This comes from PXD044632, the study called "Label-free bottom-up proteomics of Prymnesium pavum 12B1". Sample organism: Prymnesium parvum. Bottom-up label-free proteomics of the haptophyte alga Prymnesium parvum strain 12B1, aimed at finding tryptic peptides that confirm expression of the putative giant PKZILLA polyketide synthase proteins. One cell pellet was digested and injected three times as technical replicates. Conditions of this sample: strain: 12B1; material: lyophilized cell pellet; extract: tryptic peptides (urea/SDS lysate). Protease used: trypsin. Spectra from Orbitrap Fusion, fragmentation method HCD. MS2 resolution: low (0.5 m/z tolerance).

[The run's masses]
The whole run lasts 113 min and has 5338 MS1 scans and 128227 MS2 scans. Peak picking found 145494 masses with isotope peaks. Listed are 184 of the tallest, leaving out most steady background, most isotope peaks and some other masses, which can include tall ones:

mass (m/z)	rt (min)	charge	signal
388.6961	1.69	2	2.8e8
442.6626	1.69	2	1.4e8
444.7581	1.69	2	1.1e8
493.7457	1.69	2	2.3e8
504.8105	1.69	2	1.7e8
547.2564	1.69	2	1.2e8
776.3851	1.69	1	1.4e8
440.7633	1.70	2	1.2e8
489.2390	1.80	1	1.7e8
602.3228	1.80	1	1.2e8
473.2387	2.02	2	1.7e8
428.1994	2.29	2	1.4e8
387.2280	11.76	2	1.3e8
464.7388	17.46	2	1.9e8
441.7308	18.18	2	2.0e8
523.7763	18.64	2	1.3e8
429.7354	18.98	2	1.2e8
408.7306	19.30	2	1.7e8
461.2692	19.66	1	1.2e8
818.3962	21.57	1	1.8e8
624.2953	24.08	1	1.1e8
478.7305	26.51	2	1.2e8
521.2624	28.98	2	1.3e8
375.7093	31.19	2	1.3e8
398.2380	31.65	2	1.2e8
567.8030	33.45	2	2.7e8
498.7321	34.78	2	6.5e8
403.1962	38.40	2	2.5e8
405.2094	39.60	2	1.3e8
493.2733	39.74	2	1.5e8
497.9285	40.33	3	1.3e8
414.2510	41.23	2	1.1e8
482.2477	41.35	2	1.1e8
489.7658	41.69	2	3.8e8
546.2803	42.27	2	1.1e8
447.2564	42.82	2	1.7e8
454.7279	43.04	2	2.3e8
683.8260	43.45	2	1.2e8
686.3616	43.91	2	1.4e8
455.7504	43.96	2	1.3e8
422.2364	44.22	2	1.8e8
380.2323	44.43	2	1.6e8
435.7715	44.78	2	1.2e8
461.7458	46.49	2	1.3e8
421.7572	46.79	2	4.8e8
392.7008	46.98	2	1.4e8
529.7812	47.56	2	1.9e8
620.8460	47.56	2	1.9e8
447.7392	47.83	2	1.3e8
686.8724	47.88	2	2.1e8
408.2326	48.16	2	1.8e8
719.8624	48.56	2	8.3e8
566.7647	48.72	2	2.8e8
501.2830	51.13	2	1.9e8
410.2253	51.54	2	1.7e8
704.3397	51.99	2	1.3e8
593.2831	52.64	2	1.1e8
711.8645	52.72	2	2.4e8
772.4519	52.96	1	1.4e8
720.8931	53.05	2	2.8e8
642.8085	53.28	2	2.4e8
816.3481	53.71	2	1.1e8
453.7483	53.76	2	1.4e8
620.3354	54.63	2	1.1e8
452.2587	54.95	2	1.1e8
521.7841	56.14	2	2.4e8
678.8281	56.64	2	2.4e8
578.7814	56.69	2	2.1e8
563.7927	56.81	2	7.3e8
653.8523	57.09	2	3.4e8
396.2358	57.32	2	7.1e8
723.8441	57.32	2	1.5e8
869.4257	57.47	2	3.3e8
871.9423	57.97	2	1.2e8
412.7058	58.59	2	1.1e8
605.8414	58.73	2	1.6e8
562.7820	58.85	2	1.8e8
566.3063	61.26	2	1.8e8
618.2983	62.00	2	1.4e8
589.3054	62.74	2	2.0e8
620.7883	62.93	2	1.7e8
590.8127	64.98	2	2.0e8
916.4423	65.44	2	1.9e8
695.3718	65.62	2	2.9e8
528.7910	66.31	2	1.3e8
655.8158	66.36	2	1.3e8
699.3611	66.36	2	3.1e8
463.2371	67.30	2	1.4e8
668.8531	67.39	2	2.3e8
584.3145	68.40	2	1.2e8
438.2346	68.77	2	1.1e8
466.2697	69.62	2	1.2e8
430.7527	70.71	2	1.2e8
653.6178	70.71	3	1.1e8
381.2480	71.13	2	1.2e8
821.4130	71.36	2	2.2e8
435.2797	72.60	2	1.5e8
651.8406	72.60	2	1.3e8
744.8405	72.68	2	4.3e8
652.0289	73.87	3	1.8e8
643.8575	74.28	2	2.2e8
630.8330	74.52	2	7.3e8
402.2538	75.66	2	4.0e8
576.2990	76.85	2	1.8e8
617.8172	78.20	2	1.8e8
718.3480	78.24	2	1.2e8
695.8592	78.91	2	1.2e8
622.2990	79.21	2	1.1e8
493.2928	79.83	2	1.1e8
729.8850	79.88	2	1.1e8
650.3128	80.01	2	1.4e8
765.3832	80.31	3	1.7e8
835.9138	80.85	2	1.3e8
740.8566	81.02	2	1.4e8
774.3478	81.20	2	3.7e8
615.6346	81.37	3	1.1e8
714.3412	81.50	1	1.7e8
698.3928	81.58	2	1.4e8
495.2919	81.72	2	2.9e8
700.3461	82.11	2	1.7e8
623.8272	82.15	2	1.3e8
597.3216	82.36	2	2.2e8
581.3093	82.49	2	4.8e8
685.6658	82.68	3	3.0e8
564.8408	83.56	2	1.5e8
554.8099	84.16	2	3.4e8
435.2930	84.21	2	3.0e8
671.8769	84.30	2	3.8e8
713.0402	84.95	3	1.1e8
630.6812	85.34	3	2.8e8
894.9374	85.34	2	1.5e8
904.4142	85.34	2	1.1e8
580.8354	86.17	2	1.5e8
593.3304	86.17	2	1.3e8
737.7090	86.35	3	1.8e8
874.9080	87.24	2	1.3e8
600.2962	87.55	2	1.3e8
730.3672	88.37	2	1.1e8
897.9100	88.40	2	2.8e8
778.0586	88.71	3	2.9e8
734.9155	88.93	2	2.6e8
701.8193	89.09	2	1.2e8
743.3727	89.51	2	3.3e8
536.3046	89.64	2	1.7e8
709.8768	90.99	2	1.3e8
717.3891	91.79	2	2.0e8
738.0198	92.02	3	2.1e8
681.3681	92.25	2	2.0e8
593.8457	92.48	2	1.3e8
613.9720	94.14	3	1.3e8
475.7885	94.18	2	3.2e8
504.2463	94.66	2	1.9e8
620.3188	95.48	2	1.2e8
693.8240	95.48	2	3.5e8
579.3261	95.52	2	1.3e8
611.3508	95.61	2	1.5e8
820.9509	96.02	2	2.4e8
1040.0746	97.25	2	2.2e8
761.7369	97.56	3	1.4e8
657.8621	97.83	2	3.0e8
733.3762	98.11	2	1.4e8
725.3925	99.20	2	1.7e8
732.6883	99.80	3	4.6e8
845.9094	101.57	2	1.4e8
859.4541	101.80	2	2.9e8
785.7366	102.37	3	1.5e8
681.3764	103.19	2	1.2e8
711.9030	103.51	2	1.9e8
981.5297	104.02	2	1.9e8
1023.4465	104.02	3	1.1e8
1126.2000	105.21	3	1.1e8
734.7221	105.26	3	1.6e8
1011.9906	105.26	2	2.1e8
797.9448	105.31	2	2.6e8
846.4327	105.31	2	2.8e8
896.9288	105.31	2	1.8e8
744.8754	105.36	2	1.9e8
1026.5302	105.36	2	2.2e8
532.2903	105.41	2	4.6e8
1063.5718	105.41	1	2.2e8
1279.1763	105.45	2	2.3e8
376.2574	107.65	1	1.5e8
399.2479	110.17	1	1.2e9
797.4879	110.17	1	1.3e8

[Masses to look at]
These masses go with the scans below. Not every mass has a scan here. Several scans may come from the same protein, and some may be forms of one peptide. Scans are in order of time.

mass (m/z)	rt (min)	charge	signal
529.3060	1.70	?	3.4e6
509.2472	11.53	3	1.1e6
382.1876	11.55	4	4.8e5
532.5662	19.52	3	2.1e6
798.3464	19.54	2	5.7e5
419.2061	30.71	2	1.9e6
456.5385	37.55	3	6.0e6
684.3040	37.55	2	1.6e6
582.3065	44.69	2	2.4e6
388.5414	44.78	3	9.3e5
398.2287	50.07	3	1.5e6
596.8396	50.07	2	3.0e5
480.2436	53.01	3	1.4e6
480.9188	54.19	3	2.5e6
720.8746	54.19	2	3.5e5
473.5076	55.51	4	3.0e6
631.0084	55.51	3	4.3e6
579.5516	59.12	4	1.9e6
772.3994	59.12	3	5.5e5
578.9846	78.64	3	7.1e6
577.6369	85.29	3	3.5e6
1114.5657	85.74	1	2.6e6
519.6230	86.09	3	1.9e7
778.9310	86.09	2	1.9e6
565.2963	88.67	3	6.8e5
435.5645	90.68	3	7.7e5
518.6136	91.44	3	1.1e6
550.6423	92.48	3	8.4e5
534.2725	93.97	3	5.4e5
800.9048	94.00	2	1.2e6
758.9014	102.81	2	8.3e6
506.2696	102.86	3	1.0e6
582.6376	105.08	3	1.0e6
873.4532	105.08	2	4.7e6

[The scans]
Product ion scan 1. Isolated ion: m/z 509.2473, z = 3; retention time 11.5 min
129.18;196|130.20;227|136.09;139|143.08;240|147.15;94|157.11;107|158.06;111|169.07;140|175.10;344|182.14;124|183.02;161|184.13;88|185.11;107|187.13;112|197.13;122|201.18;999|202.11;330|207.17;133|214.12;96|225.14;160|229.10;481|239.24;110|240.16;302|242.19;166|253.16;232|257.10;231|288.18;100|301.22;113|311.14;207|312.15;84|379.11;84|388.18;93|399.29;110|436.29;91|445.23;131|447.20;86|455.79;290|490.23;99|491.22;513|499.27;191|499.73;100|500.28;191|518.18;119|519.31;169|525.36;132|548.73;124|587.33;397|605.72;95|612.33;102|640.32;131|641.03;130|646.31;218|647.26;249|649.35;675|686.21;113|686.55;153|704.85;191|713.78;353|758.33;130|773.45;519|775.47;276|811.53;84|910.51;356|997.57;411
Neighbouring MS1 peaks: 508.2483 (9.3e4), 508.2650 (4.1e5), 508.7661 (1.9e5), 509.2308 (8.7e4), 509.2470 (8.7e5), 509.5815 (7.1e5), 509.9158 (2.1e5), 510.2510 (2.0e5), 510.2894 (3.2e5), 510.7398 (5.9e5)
Peptide: VESNVSHSVSTSHR, probability 99%
Marked peaks: 175.10 y1, 201.18 a2, 229.10 b2, 288.18 a3, 399.29 y3, 455.79 y8^2, 499.27 y9^2, 500.28 y4, 548.73 y10^2, 587.33 y5, 649.35 y12^2, 713.78 y13^2, 773.45 y7, 910.51 y8, 997.57 y9

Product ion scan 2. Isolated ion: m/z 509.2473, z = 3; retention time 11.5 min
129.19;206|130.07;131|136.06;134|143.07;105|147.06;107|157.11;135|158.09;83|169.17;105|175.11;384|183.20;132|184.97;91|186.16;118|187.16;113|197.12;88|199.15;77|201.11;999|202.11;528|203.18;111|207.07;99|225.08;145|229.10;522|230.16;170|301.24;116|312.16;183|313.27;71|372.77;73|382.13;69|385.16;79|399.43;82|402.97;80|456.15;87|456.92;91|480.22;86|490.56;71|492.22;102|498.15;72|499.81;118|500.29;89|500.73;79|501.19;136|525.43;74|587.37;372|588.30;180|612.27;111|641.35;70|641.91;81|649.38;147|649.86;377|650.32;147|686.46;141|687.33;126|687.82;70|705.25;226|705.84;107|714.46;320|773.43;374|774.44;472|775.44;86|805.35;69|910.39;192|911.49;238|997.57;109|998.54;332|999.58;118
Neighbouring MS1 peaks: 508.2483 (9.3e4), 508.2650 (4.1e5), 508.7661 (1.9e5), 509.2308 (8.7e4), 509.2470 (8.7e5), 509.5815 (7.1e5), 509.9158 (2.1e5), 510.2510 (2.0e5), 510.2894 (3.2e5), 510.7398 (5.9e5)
The same precursor as scan 1 and at about the same time. Shared peaks include scan 1's b2, y1, y4, y5, y7, y8, y9 and y12^2.
Peptide: VESNVSHSVSTSHR, probability 99%
Marked peaks: 175.11 y1, 201.11 a2, 229.10 b2, 312.16 y2, 382.13 y3-17, 500.29 y4, 587.37 y5, 649.38 y12^2, 686.46 y6, 773.43 y7, 910.39 y8, 997.57 y9

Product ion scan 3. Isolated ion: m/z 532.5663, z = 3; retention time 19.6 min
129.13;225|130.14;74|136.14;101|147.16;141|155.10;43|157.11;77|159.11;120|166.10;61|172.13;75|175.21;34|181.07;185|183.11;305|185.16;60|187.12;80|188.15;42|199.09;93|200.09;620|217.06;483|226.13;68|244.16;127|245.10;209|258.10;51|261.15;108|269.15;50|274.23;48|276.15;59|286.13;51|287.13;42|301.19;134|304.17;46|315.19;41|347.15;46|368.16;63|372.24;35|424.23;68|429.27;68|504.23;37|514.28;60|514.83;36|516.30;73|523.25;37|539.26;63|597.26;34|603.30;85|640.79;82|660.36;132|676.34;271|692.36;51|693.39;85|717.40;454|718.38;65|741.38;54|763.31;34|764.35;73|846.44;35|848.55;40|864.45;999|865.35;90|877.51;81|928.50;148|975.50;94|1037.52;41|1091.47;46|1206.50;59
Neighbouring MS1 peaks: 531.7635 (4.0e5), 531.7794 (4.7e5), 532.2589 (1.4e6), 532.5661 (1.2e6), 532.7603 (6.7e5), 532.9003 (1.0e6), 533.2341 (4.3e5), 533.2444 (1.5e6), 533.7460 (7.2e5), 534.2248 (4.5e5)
Peptide: DEASRPAGASDDYNK, probability 99%
Marked peaks: 129.13 y1-18, 136.14 imm. Y, 147.16 y1, 217.06 a2, 244.16 y2-17, 245.10 b2, 261.15 y2, 424.23 y3, 539.26 y4, 597.26 y11^2, 640.79 y12^2, 676.34 y13^2, 741.38 y6, 1037.52 y10

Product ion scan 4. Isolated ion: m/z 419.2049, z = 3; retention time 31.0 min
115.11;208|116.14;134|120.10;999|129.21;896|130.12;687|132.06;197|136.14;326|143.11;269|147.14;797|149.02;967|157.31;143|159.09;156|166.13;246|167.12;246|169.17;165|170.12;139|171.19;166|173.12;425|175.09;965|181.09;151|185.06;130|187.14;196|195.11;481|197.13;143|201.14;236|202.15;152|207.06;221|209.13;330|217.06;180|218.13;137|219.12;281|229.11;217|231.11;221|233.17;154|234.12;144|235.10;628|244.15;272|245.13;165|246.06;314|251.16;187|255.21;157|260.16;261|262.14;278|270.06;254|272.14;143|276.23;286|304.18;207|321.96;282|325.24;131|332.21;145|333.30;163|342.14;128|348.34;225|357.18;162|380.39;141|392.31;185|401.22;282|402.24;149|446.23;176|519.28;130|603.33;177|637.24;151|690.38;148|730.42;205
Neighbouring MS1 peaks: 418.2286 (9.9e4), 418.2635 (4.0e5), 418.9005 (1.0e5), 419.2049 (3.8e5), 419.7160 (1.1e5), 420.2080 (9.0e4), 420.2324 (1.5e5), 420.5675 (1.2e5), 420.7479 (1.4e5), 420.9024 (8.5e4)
Peptide: LFGHAPNADADK, probability 35%; none of these, probability 65%
Marked peaks: 120.10 imm. F, 129.21 y1-18, 147.14 y1, 233.17 a2, 262.14 y2, 333.30 y3, 401.22 y8^2, 519.28 y5, 730.42 y7

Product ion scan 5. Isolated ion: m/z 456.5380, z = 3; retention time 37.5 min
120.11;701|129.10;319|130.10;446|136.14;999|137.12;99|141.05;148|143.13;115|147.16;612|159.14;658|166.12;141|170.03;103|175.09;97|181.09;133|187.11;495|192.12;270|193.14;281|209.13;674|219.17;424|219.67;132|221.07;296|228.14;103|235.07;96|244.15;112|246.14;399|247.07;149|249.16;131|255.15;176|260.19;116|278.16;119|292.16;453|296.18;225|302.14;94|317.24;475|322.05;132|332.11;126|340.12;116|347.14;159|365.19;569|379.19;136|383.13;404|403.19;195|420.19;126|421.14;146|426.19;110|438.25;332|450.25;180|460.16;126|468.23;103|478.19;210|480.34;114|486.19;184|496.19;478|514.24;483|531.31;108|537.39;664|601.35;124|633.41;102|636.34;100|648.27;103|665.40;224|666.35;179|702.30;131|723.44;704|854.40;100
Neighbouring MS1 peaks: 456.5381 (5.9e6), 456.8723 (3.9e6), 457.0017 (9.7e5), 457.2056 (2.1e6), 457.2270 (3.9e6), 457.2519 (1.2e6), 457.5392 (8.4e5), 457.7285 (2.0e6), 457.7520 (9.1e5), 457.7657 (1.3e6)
Peptide: AHSSMMGEGYAVK, probability 99%
Marked peaks: 129.10 y1-18, 136.14 imm. Y, 147.16 y1, 159.14 y3^2, 181.09 a2, 192.12 b4^2 or b2-17, 209.13 b2, 246.14 y2, 278.16 b3-18, 296.18 b3, 317.24 y3, 365.19 b4-18, 383.13 b4, 480.34 y4, 486.19 a5, 496.19 b5-18, 514.24 b5, 537.39 y5, 702.30 b7, 723.44 y7, 854.40 y8

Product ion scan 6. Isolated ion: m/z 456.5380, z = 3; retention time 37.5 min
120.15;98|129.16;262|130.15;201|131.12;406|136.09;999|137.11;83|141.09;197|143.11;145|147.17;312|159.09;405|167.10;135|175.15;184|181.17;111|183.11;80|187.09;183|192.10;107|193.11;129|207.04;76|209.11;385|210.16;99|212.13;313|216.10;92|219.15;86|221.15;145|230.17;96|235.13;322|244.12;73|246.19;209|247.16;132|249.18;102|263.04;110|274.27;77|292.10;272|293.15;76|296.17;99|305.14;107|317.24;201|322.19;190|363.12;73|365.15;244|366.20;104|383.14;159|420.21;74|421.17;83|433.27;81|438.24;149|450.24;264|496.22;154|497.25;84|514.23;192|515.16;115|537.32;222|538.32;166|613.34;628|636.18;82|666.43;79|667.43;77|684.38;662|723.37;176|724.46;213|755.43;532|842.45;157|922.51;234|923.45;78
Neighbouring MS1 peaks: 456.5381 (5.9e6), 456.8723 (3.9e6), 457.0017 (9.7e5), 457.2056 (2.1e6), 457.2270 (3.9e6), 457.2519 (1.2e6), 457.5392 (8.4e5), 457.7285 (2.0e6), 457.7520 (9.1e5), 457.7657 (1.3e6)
Same precursor as scan 5 and at about the same time. Shared peaks include scan 5's b4, b5, y1, y2, y3, y3^2, y5 and y7.
Peptide: AHSSMMGEGYAVK, probability 99%
Marked peaks: 129.16 y1-18, 136.09 imm. Y, 147.17 y1, 159.09 y3^2, 181.17 a2, 192.10 b4^2 or b2-17, 209.11 b2, 246.19 y2, 296.17 b3, 317.24 y3, 365.15 b4-18, 383.14 b4, 496.22 b5-18, 514.23 b5, 537.32 y5, 666.43 y6, 723.37 y7

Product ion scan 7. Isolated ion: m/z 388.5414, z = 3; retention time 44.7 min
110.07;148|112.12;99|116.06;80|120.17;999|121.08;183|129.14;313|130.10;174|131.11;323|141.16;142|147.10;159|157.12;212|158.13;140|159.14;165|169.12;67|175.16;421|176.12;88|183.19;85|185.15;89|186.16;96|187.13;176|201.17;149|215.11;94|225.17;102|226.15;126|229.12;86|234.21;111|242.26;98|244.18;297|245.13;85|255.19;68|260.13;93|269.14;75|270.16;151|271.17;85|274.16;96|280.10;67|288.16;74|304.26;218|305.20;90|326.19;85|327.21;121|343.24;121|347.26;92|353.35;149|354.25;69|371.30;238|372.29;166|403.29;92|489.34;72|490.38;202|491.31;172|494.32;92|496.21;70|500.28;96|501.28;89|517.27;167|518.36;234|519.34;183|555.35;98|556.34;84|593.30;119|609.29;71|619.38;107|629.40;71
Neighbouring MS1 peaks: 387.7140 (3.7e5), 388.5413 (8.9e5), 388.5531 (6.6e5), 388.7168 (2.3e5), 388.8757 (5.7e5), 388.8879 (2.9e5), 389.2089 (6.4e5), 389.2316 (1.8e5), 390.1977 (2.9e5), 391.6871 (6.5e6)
Peptide: RLTFENVER, probability 99%
Marked peaks: 120.17 imm. F, 129.14 a1, 157.12 y1-18, 175.16 y1, 186.16 b3^2, 242.26 a2, 270.16 b2, 304.26 y2, 343.24 a3, 371.30 b3, 403.29 y3, 517.27 y4, 518.36 b4

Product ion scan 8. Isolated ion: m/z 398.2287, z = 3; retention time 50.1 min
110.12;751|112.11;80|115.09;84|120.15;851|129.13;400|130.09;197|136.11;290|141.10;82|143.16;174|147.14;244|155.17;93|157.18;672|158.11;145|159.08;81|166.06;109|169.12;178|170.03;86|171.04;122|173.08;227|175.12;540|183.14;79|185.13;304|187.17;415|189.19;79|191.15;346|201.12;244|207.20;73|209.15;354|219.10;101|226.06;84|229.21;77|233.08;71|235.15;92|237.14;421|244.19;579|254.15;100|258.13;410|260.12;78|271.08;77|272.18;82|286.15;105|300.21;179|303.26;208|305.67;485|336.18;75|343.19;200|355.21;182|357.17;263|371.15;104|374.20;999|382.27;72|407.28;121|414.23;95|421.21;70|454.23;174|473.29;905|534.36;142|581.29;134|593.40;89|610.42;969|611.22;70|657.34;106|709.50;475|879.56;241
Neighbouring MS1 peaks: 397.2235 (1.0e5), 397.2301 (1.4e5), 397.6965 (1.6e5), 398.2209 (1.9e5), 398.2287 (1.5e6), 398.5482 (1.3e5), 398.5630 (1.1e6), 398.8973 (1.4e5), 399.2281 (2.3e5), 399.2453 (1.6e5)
Peptide: LAEGLVHVAGAR, probability 99%
Marked peaks: 110.12 imm. H, 157.18 a2 or y1-18, 175.12 y1, 185.13 b2, 229.21 y2-17, 237.14 y5^2 or y7^3, 286.15 a3 or y3-17, 303.26 y3, 305.67 y6^2, 343.19 a4, 355.21 y7^2, 357.17 y4-17, 371.15 b4, 374.20 y4, 473.29 y5, 610.42 y6, 709.50 y7, 879.56 y9

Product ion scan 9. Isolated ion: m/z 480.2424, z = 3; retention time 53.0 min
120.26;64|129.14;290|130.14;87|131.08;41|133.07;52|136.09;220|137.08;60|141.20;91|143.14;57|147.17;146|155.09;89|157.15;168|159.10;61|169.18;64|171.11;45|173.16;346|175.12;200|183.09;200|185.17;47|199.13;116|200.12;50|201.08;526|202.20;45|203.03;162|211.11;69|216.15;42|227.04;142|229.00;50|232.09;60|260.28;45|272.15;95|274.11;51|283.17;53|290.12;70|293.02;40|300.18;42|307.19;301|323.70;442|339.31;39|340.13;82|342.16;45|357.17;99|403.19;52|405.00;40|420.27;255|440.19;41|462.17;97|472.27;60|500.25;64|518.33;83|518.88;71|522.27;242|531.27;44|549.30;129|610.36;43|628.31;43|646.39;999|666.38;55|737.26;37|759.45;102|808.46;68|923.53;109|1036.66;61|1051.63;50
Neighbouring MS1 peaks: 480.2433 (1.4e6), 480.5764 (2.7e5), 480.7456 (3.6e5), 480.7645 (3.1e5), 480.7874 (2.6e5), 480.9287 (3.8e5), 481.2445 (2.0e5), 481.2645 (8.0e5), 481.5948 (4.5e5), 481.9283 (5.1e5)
Peptide: SDSLLDASKPYSR, probability 99%
Marked peaks: 136.09 imm. Y, 157.15 y1-18, 175.12 y1, 203.03 b2, 272.15 b3-18, 290.12 b3, 307.19 b6-18^2, 403.19 b4, 405.00 y7^2, 462.17 y8^2, 518.88 y9^2, 522.27 y4, 737.26 y6, 808.46 y7, 923.53 y8, 1036.66 y9

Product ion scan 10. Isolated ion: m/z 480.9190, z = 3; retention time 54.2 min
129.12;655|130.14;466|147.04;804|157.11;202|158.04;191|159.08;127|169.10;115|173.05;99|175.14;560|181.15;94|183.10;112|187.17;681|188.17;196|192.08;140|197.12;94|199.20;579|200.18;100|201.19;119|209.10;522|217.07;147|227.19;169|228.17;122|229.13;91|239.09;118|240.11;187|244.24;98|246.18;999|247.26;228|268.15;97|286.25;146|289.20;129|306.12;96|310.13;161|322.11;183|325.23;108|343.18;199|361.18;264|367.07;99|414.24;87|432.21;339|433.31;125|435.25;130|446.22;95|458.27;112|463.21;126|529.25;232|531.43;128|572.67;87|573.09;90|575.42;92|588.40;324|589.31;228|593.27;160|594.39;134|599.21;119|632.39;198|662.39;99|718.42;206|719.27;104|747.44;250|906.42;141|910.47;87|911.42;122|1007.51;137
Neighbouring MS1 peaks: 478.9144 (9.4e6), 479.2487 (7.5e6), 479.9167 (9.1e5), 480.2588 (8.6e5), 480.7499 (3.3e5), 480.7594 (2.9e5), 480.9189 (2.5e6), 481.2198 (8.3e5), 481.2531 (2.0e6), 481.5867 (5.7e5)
Peptide: LLAHTGMEGVADVK, probability 99%
Marked peaks: 129.12 y1-18, 147.04 y1, 181.15 y3^2, 199.20 a2, 209.10 b2-18, 227.19 b2, 246.18 y2, 343.18 y3-18, 361.18 y3, 414.24 y4-18, 432.21 y4, 433.31 y4 M+1, 435.25 b4, 531.43 y5, 588.40 y6, 593.27 b6, 910.47 b9

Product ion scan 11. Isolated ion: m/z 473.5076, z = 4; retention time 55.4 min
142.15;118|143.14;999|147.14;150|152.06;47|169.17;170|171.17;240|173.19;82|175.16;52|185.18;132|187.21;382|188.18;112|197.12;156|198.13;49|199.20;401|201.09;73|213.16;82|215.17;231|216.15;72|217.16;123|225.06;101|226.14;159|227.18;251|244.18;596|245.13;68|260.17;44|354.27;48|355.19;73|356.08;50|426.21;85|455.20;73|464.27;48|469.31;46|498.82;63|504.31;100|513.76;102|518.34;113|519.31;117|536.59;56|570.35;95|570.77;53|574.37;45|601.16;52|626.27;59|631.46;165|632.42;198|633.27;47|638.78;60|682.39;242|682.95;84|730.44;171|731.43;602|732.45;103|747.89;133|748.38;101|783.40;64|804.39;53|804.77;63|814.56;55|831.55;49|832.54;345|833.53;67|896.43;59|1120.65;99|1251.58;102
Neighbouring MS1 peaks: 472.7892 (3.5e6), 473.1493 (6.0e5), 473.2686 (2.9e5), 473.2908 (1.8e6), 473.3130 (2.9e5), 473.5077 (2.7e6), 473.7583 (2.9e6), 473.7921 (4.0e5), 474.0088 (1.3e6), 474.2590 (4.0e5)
Peptide: AVILMSHLGRPDGTAQPK, probability 99%
Marked peaks: 143.14 a2, 147.14 y1, 171.17 b2, 199.20 b4^2, 226.14 y2-18, 227.18 y2-17, 244.18 y2, 354.27 y3-18, 355.19 y3-17, 426.21 y4-17 or y12^3, 469.31 parent-18^4, 513.76 y10^2, 570.35 y11^2, 601.16 y6, 638.78 y12^2, 682.39 y13^2, 747.89 y14^2, 804.77 y15^2

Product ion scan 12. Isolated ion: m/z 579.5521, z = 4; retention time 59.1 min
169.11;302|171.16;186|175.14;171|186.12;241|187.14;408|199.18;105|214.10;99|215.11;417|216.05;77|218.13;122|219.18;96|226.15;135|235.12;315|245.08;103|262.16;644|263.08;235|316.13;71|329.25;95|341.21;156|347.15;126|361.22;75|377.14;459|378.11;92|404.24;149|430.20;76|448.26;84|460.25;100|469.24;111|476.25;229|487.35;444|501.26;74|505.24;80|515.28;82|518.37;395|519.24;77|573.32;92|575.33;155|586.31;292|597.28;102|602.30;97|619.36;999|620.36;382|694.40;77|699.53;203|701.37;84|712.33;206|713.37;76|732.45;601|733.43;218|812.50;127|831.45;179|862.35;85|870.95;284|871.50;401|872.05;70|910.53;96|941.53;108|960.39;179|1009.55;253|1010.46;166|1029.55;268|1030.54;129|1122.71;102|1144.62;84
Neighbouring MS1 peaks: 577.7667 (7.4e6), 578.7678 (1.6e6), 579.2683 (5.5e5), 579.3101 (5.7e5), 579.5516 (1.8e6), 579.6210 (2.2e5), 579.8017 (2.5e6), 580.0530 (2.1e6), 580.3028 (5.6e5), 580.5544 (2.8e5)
Peptide: VDFNVPQDKKDPTVITNTQR, probability 99%
Marked peaks: 175.14 y1, 187.14 a2, 215.11 b2, 404.24 y3, 448.26 a4, 476.25 b4, 501.26 y4-17, 515.28 y9^2, 518.37 y4, 519.24 y4 M+1, 575.33 b5, 586.31 b10^2, 602.30 y5-17, 619.36 y5, 620.36 y5 M+1, 701.37 y18^3 or y12^2, 732.45 y6, 733.43 y6 M+1, 831.45 y7, 870.95 y15^2, 1029.55 y9, 1030.54 y9 M+1, 1144.62 y10

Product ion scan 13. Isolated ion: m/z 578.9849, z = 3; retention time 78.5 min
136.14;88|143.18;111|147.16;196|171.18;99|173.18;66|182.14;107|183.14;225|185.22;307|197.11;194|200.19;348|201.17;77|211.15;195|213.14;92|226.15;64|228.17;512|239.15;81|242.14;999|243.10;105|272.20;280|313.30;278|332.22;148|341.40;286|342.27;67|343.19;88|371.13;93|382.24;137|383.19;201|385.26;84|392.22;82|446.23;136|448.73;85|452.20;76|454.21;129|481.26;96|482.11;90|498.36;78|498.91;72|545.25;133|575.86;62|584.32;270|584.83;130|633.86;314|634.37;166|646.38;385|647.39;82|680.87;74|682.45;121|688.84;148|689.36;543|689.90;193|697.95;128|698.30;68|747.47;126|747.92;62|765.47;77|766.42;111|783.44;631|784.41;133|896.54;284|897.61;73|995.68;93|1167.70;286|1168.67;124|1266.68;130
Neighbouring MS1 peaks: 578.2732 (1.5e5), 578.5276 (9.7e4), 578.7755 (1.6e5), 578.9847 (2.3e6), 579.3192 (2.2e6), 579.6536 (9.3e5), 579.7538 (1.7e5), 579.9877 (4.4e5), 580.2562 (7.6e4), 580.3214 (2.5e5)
Peptide: AGLVQVGDVIHTVNGQK, probability 99%
Marked peaks: 147.16 y1, 171.18 b4^2, 242.14 b3, 313.30 a4 or b7^2, 332.22 y3, 371.13 y10^3 or b8^2, 392.22 y7^2, 446.23 y4, 448.73 y8^2, 452.20 b5-17, 498.36 y9^2, 545.25 y5 or b11^2, 584.32 y11^2, 633.86 y12^2, 646.38 y6, 647.39 y6 M+1, 689.36 y13-18^2 or y13-17^2, 697.95 y13^2, 747.47 y14^2, 765.47 y7-18, 766.42 y7-17, 783.44 y7, 784.41 y7 M+1, 896.54 y8, 897.61 y8 M+1, 995.68 y9, 1167.70 y11, 1168.67 y11 M+1, 1266.68 y12

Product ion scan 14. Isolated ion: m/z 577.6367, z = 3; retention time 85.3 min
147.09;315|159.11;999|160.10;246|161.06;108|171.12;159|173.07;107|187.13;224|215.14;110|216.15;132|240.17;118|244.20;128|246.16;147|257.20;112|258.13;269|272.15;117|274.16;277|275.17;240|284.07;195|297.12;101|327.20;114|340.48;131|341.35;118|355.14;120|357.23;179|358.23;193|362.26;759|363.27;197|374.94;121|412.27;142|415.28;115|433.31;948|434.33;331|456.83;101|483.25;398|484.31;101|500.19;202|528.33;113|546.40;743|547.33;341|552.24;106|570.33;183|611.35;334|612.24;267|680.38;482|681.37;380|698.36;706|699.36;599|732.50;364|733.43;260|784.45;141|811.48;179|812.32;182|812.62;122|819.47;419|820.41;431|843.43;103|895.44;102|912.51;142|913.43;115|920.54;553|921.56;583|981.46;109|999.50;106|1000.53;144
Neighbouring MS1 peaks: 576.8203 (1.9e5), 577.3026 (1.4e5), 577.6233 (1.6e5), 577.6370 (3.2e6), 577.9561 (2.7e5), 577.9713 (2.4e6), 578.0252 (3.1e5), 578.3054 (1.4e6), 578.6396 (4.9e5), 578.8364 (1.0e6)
Peptide: KPADAQSLTSWLASQK, probability 99%
Marked peaks: 147.09 y1, 159.11 imm. W, 257.20 y2-18, 275.17 y2, 362.26 y3, 363.27 y3 M+1, 412.27 b4, 415.28 y4-18, 433.31 y4, 434.33 y4 M+1, 456.83 b9^2, 483.25 b5, 484.31 b5 M+1, 528.33 y5-18, 546.40 y5, 547.33 y5 M+1, 611.35 b6, 680.38 b7-18, 698.36 b7, 732.50 y6, 811.48 b8, 819.47 y7, 912.51 b9, 920.54 y8, 999.50 b10

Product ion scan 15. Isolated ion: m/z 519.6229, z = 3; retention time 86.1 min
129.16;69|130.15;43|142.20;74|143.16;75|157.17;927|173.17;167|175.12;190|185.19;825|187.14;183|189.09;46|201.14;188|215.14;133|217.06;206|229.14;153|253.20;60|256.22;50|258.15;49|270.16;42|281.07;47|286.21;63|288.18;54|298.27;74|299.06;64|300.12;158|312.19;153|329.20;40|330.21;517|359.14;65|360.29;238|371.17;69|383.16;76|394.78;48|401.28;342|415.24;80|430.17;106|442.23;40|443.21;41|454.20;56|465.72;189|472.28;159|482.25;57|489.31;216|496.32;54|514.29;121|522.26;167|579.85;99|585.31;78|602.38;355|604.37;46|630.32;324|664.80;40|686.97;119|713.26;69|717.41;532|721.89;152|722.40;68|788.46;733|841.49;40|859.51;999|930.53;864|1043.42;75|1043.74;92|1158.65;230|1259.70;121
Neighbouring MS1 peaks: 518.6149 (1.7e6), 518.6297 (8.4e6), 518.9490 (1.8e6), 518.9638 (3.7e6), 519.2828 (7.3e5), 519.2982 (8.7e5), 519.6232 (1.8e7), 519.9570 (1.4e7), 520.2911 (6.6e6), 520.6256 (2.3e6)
Peptide: LAITDLAAADIEGKR, probability 99%
Marked peaks: 157.17 a2 or y1-18, 175.12 y1, 185.19 b2, 270.16 a3, 286.21 y2-17, 298.27 b3, 359.14 y6^2, 360.29 y3, 394.78 y7^2, 430.17 y8^2, 465.72 y9^2, 472.28 y4-17, 489.31 y4, 496.32 b5-18, 514.29 b5, 522.26 y10^2, 579.85 y11^2, 585.31 y5-17, 602.38 y5, 630.32 y12^2, 686.97 y13^2, 717.41 y6, 722.40 y14^2, 788.46 y7, 841.49 y8-18, 859.51 y8, 930.53 y9, 1043.74 y10, 1158.65 y11, 1259.70 y12

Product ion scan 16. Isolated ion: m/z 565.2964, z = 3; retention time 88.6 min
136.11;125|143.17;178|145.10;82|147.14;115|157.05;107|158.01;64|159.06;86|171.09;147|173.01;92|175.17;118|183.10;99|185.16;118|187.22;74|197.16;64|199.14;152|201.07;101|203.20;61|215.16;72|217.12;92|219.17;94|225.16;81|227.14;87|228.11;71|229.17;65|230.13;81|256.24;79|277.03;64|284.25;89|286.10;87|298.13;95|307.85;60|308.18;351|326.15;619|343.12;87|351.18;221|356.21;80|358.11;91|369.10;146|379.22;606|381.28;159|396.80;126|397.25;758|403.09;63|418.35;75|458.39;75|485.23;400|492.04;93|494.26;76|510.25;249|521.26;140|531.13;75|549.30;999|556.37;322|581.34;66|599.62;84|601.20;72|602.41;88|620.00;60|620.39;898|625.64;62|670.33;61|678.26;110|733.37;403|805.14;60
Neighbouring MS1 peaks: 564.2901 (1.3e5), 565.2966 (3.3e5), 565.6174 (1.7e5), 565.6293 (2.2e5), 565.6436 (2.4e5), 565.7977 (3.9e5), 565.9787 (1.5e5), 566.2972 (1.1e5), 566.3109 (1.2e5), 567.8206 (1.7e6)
Peptide: unknown

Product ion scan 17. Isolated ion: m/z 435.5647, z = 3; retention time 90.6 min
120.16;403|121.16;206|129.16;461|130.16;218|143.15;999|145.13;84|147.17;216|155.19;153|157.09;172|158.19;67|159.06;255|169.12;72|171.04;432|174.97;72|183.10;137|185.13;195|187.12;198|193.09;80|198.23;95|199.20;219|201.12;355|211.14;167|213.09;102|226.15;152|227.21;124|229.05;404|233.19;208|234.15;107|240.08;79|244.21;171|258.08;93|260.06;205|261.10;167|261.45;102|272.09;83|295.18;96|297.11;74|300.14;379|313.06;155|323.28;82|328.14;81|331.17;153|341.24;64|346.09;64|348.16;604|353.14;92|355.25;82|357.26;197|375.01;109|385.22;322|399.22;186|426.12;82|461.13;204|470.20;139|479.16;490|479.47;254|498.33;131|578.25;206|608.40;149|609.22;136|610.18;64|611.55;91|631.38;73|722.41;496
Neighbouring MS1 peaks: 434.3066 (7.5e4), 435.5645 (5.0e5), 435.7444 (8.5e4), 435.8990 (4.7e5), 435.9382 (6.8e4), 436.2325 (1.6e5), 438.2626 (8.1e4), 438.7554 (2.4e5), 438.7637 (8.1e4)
Peptide: AVLDALGSVMSNK, probability 99%
Marked peaks: 129.16 y1-18, 143.15 a2, 147.17 y1, 171.04 b2, 240.08 y4^2, 331.17 y3-17, 348.16 y3, 399.22 b4, 470.20 b5, 479.16 y4, 479.47 b10^2, 578.25 y5, 722.41 y7

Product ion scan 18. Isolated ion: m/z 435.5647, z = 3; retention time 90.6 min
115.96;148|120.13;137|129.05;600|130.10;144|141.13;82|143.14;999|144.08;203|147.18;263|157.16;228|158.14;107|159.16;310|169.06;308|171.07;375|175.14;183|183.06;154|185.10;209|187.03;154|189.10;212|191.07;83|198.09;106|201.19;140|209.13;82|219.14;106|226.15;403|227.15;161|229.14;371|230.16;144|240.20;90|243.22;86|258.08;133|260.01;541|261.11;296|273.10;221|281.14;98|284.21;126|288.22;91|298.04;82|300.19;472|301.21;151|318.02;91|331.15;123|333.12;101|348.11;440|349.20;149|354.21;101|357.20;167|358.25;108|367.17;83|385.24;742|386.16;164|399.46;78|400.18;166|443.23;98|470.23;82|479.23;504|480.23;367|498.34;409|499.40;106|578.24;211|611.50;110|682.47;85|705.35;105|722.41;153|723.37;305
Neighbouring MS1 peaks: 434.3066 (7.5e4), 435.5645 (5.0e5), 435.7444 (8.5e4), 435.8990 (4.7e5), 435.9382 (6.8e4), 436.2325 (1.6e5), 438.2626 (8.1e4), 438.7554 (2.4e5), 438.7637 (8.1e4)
Same precursor as scan 17 and at about the same time. The peaks in common include scan 17's b2, b5, y1, y3, y4, y4^2, y5 and y7.
Peptide: AVLDALGSVMSNK, probability 99%
Marked peaks: 129.05 y1-18, 143.14 a2, 147.18 y1, 171.07 b2, 240.20 y4^2, 261.11 y2, 284.21 b3, 331.15 y3-17, 333.12 y6^2, 348.11 y3, 470.23 b5, 479.23 y4, 578.24 y5, 722.41 y7

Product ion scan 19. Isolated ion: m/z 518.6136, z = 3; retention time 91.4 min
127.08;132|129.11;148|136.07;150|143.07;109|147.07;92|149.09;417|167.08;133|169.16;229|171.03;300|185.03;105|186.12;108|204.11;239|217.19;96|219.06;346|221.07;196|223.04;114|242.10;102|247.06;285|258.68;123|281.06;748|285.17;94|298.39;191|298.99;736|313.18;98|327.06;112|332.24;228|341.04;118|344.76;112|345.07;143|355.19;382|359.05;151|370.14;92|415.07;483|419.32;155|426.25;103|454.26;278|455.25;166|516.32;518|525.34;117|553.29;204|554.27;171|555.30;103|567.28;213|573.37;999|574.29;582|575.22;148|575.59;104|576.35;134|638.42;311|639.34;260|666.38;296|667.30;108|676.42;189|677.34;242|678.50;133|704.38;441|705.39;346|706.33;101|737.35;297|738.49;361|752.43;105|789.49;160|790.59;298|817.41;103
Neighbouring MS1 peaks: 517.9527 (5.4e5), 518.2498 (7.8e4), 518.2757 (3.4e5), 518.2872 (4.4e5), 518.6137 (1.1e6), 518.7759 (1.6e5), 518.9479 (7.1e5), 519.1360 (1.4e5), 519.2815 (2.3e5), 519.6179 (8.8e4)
Peptide: VPAGEVLALMGPSGAGK, probability 99%
Marked peaks: 129.11 y1-18, 147.07 y1, 169.16 a2, 186.12 y2-18, 204.11 y2, 258.68 y6^2, 332.24 y4, 419.32 y5, 426.25 a5 or b9^2, 454.26 b5, 516.32 y6, 525.34 a6, 553.29 b6, 573.37 y7, 666.38 b7, 667.30 b7 M+1, 704.38 y8 or b16^2, 737.35 b8, 817.41 y9

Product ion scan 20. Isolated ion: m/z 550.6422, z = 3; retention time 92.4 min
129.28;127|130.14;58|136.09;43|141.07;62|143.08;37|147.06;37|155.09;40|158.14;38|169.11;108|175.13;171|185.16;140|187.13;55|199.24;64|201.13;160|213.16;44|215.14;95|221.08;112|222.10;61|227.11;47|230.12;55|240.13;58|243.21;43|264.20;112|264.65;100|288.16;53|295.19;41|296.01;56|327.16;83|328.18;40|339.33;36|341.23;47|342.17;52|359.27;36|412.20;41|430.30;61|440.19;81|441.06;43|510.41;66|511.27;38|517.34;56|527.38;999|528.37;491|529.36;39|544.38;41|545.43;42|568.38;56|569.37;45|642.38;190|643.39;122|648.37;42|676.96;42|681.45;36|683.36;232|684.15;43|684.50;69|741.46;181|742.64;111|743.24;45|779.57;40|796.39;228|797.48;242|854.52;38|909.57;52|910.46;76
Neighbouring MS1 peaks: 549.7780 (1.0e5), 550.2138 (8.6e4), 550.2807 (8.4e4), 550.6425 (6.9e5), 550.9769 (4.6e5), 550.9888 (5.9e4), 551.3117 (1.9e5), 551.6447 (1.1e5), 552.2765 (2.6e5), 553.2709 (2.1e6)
Peptide: DLKPDNLLVDPAALR, probability 99%
Marked peaks: 158.14 y1-17, 175.13 y1, 201.13 a2, 264.20 y5^2, 288.16 y2, 341.23 y3-18, 359.27 y3, 430.30 y4, 527.38 y5, 642.38 y6, 683.36 b6, 741.46 y7, 742.64 y7 M+1, 796.39 b7, 854.52 y8, 909.57 b8

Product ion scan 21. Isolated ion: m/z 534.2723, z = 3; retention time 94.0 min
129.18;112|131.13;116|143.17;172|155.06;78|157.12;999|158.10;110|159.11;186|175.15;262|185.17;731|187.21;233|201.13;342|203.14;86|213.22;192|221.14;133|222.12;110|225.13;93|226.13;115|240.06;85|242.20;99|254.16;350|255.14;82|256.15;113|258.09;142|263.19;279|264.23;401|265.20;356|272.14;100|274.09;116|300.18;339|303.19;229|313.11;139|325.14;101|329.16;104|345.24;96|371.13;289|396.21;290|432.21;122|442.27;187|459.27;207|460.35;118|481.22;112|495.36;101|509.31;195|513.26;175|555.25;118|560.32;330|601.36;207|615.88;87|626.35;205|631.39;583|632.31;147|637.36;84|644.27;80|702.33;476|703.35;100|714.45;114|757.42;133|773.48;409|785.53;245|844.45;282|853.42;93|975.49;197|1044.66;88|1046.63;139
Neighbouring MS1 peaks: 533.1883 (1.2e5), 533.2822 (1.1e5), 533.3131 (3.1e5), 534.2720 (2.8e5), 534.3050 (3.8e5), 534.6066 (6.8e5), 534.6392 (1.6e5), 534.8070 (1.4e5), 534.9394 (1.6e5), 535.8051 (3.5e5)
Peptide: AIADLAAMAAAAQEQR, probability 99%
Marked peaks: 157.12 a2 or y1-18, 175.15 y1, 185.17 b2, 256.15 b3, 303.19 y2, 371.13 b4, 432.21 y3, 555.25 b6, 560.32 y4, 615.88 y12^2, 626.35 b7, 631.39 y5, 632.31 y5 M+1, 702.33 y6, 703.35 y6 M+1, 757.42 b8, 773.48 y7, 844.45 y8, 975.49 y9, 1046.63 y10

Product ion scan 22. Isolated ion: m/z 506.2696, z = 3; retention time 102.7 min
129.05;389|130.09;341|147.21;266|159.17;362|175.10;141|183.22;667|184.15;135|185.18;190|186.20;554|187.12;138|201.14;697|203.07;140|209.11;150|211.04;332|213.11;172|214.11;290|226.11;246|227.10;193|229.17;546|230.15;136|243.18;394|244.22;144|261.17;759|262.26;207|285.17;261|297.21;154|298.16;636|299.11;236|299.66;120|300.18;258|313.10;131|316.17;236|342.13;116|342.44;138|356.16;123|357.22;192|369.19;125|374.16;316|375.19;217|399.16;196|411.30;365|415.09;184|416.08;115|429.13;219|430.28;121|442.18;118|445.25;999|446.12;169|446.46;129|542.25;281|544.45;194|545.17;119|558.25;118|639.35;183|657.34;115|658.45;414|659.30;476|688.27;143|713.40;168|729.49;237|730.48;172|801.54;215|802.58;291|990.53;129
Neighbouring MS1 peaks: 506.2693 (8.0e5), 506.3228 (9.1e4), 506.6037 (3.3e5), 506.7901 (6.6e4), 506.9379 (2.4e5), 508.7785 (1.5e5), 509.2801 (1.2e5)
Peptide: VESVLEMANVALNK, probability 99%
Marked peaks: 129.05 y1-18, 147.21 y1, 201.14 a2, 229.17 b2, 243.18 y2-18, 261.17 y2, 298.16 b3-18, 316.17 b3, 357.22 y3-17, 374.16 y3, 445.25 y4, 446.12 y4 M+1, 544.45 y5, 639.35 b6-18, 657.34 b6, 658.45 y6, 729.49 y7

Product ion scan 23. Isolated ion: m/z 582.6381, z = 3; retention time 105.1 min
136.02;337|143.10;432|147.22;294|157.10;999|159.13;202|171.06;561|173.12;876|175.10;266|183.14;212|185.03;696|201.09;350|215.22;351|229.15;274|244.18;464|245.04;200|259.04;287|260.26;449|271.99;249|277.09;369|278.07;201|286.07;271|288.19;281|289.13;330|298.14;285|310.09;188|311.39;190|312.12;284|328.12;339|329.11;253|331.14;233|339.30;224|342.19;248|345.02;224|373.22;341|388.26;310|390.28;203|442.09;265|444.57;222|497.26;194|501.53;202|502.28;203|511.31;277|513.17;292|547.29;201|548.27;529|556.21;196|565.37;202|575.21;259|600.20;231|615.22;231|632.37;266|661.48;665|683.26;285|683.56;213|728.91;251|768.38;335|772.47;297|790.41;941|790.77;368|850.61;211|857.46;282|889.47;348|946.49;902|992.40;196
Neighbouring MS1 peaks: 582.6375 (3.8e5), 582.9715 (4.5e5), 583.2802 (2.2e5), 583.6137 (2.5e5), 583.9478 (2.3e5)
Peptide: VGTVQDTVGVELC[+57.0215]GALK, probability 99%
Marked peaks: 147.22 y1, 157.10 b2, 260.26 y2, 331.14 y3, 339.30 b4-18, 388.26 y4, 548.27 y5, 600.20 b6 or b12^2, 661.48 y6, 683.26 b7-18, 790.41 y7, 857.46 b9, 889.47 y8, 946.49 y9

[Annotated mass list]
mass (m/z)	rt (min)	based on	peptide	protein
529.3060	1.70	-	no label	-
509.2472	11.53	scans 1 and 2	VESNVSHSVSTSHR	Formate/nitrite transporter (A0AB34K5F7)
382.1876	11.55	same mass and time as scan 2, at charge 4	VESNVSHSVSTSHR	Formate/nitrite transporter (A0AB34K5F7)
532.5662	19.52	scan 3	DEASRPAGASDDYNK	ABC transporter domain-containing protein (A0AB34IN09)
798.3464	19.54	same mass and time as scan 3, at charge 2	DEASRPAGASDDYNK	ABC transporter domain-containing protein (A0AB34IN09)
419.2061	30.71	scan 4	LFGHAPNADADK (only a guess)	Serine/threonine-protein phosphatase 2A 55 kDa regulatory subunit B (A0AB34K0D0), if the peptide is right
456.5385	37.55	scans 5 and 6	AHSSMMGEGYAVK	Phosphoglycerate kinase (A0AB34K1V0)
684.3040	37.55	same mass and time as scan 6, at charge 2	AHSSMMGEGYAVK	Phosphoglycerate kinase (A0AB34K1V0)
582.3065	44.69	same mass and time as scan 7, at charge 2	RLTFENVER	Uncharacterized protein (A0AB34JA13)
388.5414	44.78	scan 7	RLTFENVER	Uncharacterized protein (A0AB34JA13)
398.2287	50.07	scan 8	LAEGLVHVAGAR	UBA domain-containing protein (A0AB34IX26)
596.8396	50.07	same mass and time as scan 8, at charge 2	LAEGLVHVAGAR	UBA domain-containing protein (A0AB34IX26)
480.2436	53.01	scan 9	SDSLLDASKPYSR	FAD/NAD(P)-binding domain-containing protein (A0AB34IG89)
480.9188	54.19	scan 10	LLAHTGMEGVADVK	ABC transporter domain-containing protein (A0AB34IN09)
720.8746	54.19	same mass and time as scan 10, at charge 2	LLAHTGMEGVADVK	ABC transporter domain-containing protein (A0AB34IN09)
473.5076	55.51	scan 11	AVILMSHLGRPDGTAQPK	Phosphoglycerate kinase (A0AB34K1V0)
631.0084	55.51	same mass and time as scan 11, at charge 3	AVILMSHLGRPDGTAQPK	Phosphoglycerate kinase (A0AB34K1V0)
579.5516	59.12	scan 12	VDFNVPQDKKDPTVITNTQR	Phosphoglycerate kinase (A0AB34K1V0)
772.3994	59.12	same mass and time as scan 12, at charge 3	VDFNVPQDKKDPTVITNTQR	Phosphoglycerate kinase (A0AB34K1V0)
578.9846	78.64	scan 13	AGLVQVGDVIHTVNGQK	PDZ domain-containing protein (A0AB34ITX8)
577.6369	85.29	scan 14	KPADAQSLTSWLASQK	AAA domain-containing protein (A0AB34JVR8)
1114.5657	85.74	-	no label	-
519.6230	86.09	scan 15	LAITDLAAADIEGKR	Phosphoglycerate kinase (A0AB34K1V0)
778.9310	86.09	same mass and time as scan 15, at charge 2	LAITDLAAADIEGKR	Phosphoglycerate kinase (A0AB34K1V0)
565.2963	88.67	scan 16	no label	-
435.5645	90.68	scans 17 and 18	AVLDALGSVMSNK	Serine hydroxymethyltransferase (A0AB34JP43)
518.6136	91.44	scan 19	VPAGEVLALMGPSGAGK	ABC transporter domain-containing protein (A0AB34IN09)
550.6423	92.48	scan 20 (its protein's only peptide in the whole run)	DLKPDNLLVDPAALR	Protein kinase domain-containing protein (A0AB34ID12) (rests on one peptide)
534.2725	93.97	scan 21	AIADLAAMAAAAQEQR	UBA domain-containing protein (A0AB34IX26)
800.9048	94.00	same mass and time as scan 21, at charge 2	AIADLAAMAAAAQEQR	UBA domain-containing protein (A0AB34IX26)
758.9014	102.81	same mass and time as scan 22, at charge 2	VESVLEMANVALNK	Serine hydroxymethyltransferase (A0AB34JP43)
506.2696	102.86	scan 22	VESVLEMANVALNK	Serine hydroxymethyltransferase (A0AB34JP43)
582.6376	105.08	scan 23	VGTVQDTVGVELC[+57.0215]GALK	Glycerol-3-phosphate dehydrogenase [NAD(+)] (A0AB34J407)
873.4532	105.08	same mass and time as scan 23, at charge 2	VGTVQDTVGVELC[+57.0215]GALK	Glycerol-3-phosphate dehydrogenase [NAD(+)] (A0AB34J407)

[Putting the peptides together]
- Scans 3, 10 and 19: 3 peptides of ABC transporter domain-containing protein (AB1Y20_013293, A0AB34IN09). These scans cover residues 123-136, 672-688 and 1274-1288 of its 1292 residues.
- Scans 5, 6, 11, 12 and 15: 4 peptides of Phosphoglycerate kinase (AB1Y20_015805, A0AB34K1V0). These scans cover residues 4-18, 23-42, 60-77 and 174-186 of its 419 residues.
- Scans 8 and 21: 2 peptides of UBA domain-containing protein (AB1Y20_004553, A0AB34IX26). These scans cover residues 397-408 and 438-453 of its 518 residues.
- Scans 17, 18 and 22: 2 peptides of Serine hydroxymethyltransferase (AB1Y20_017475, A0AB34JP43). These scans cover residues 76-88 and 388-401 of its 501 residues.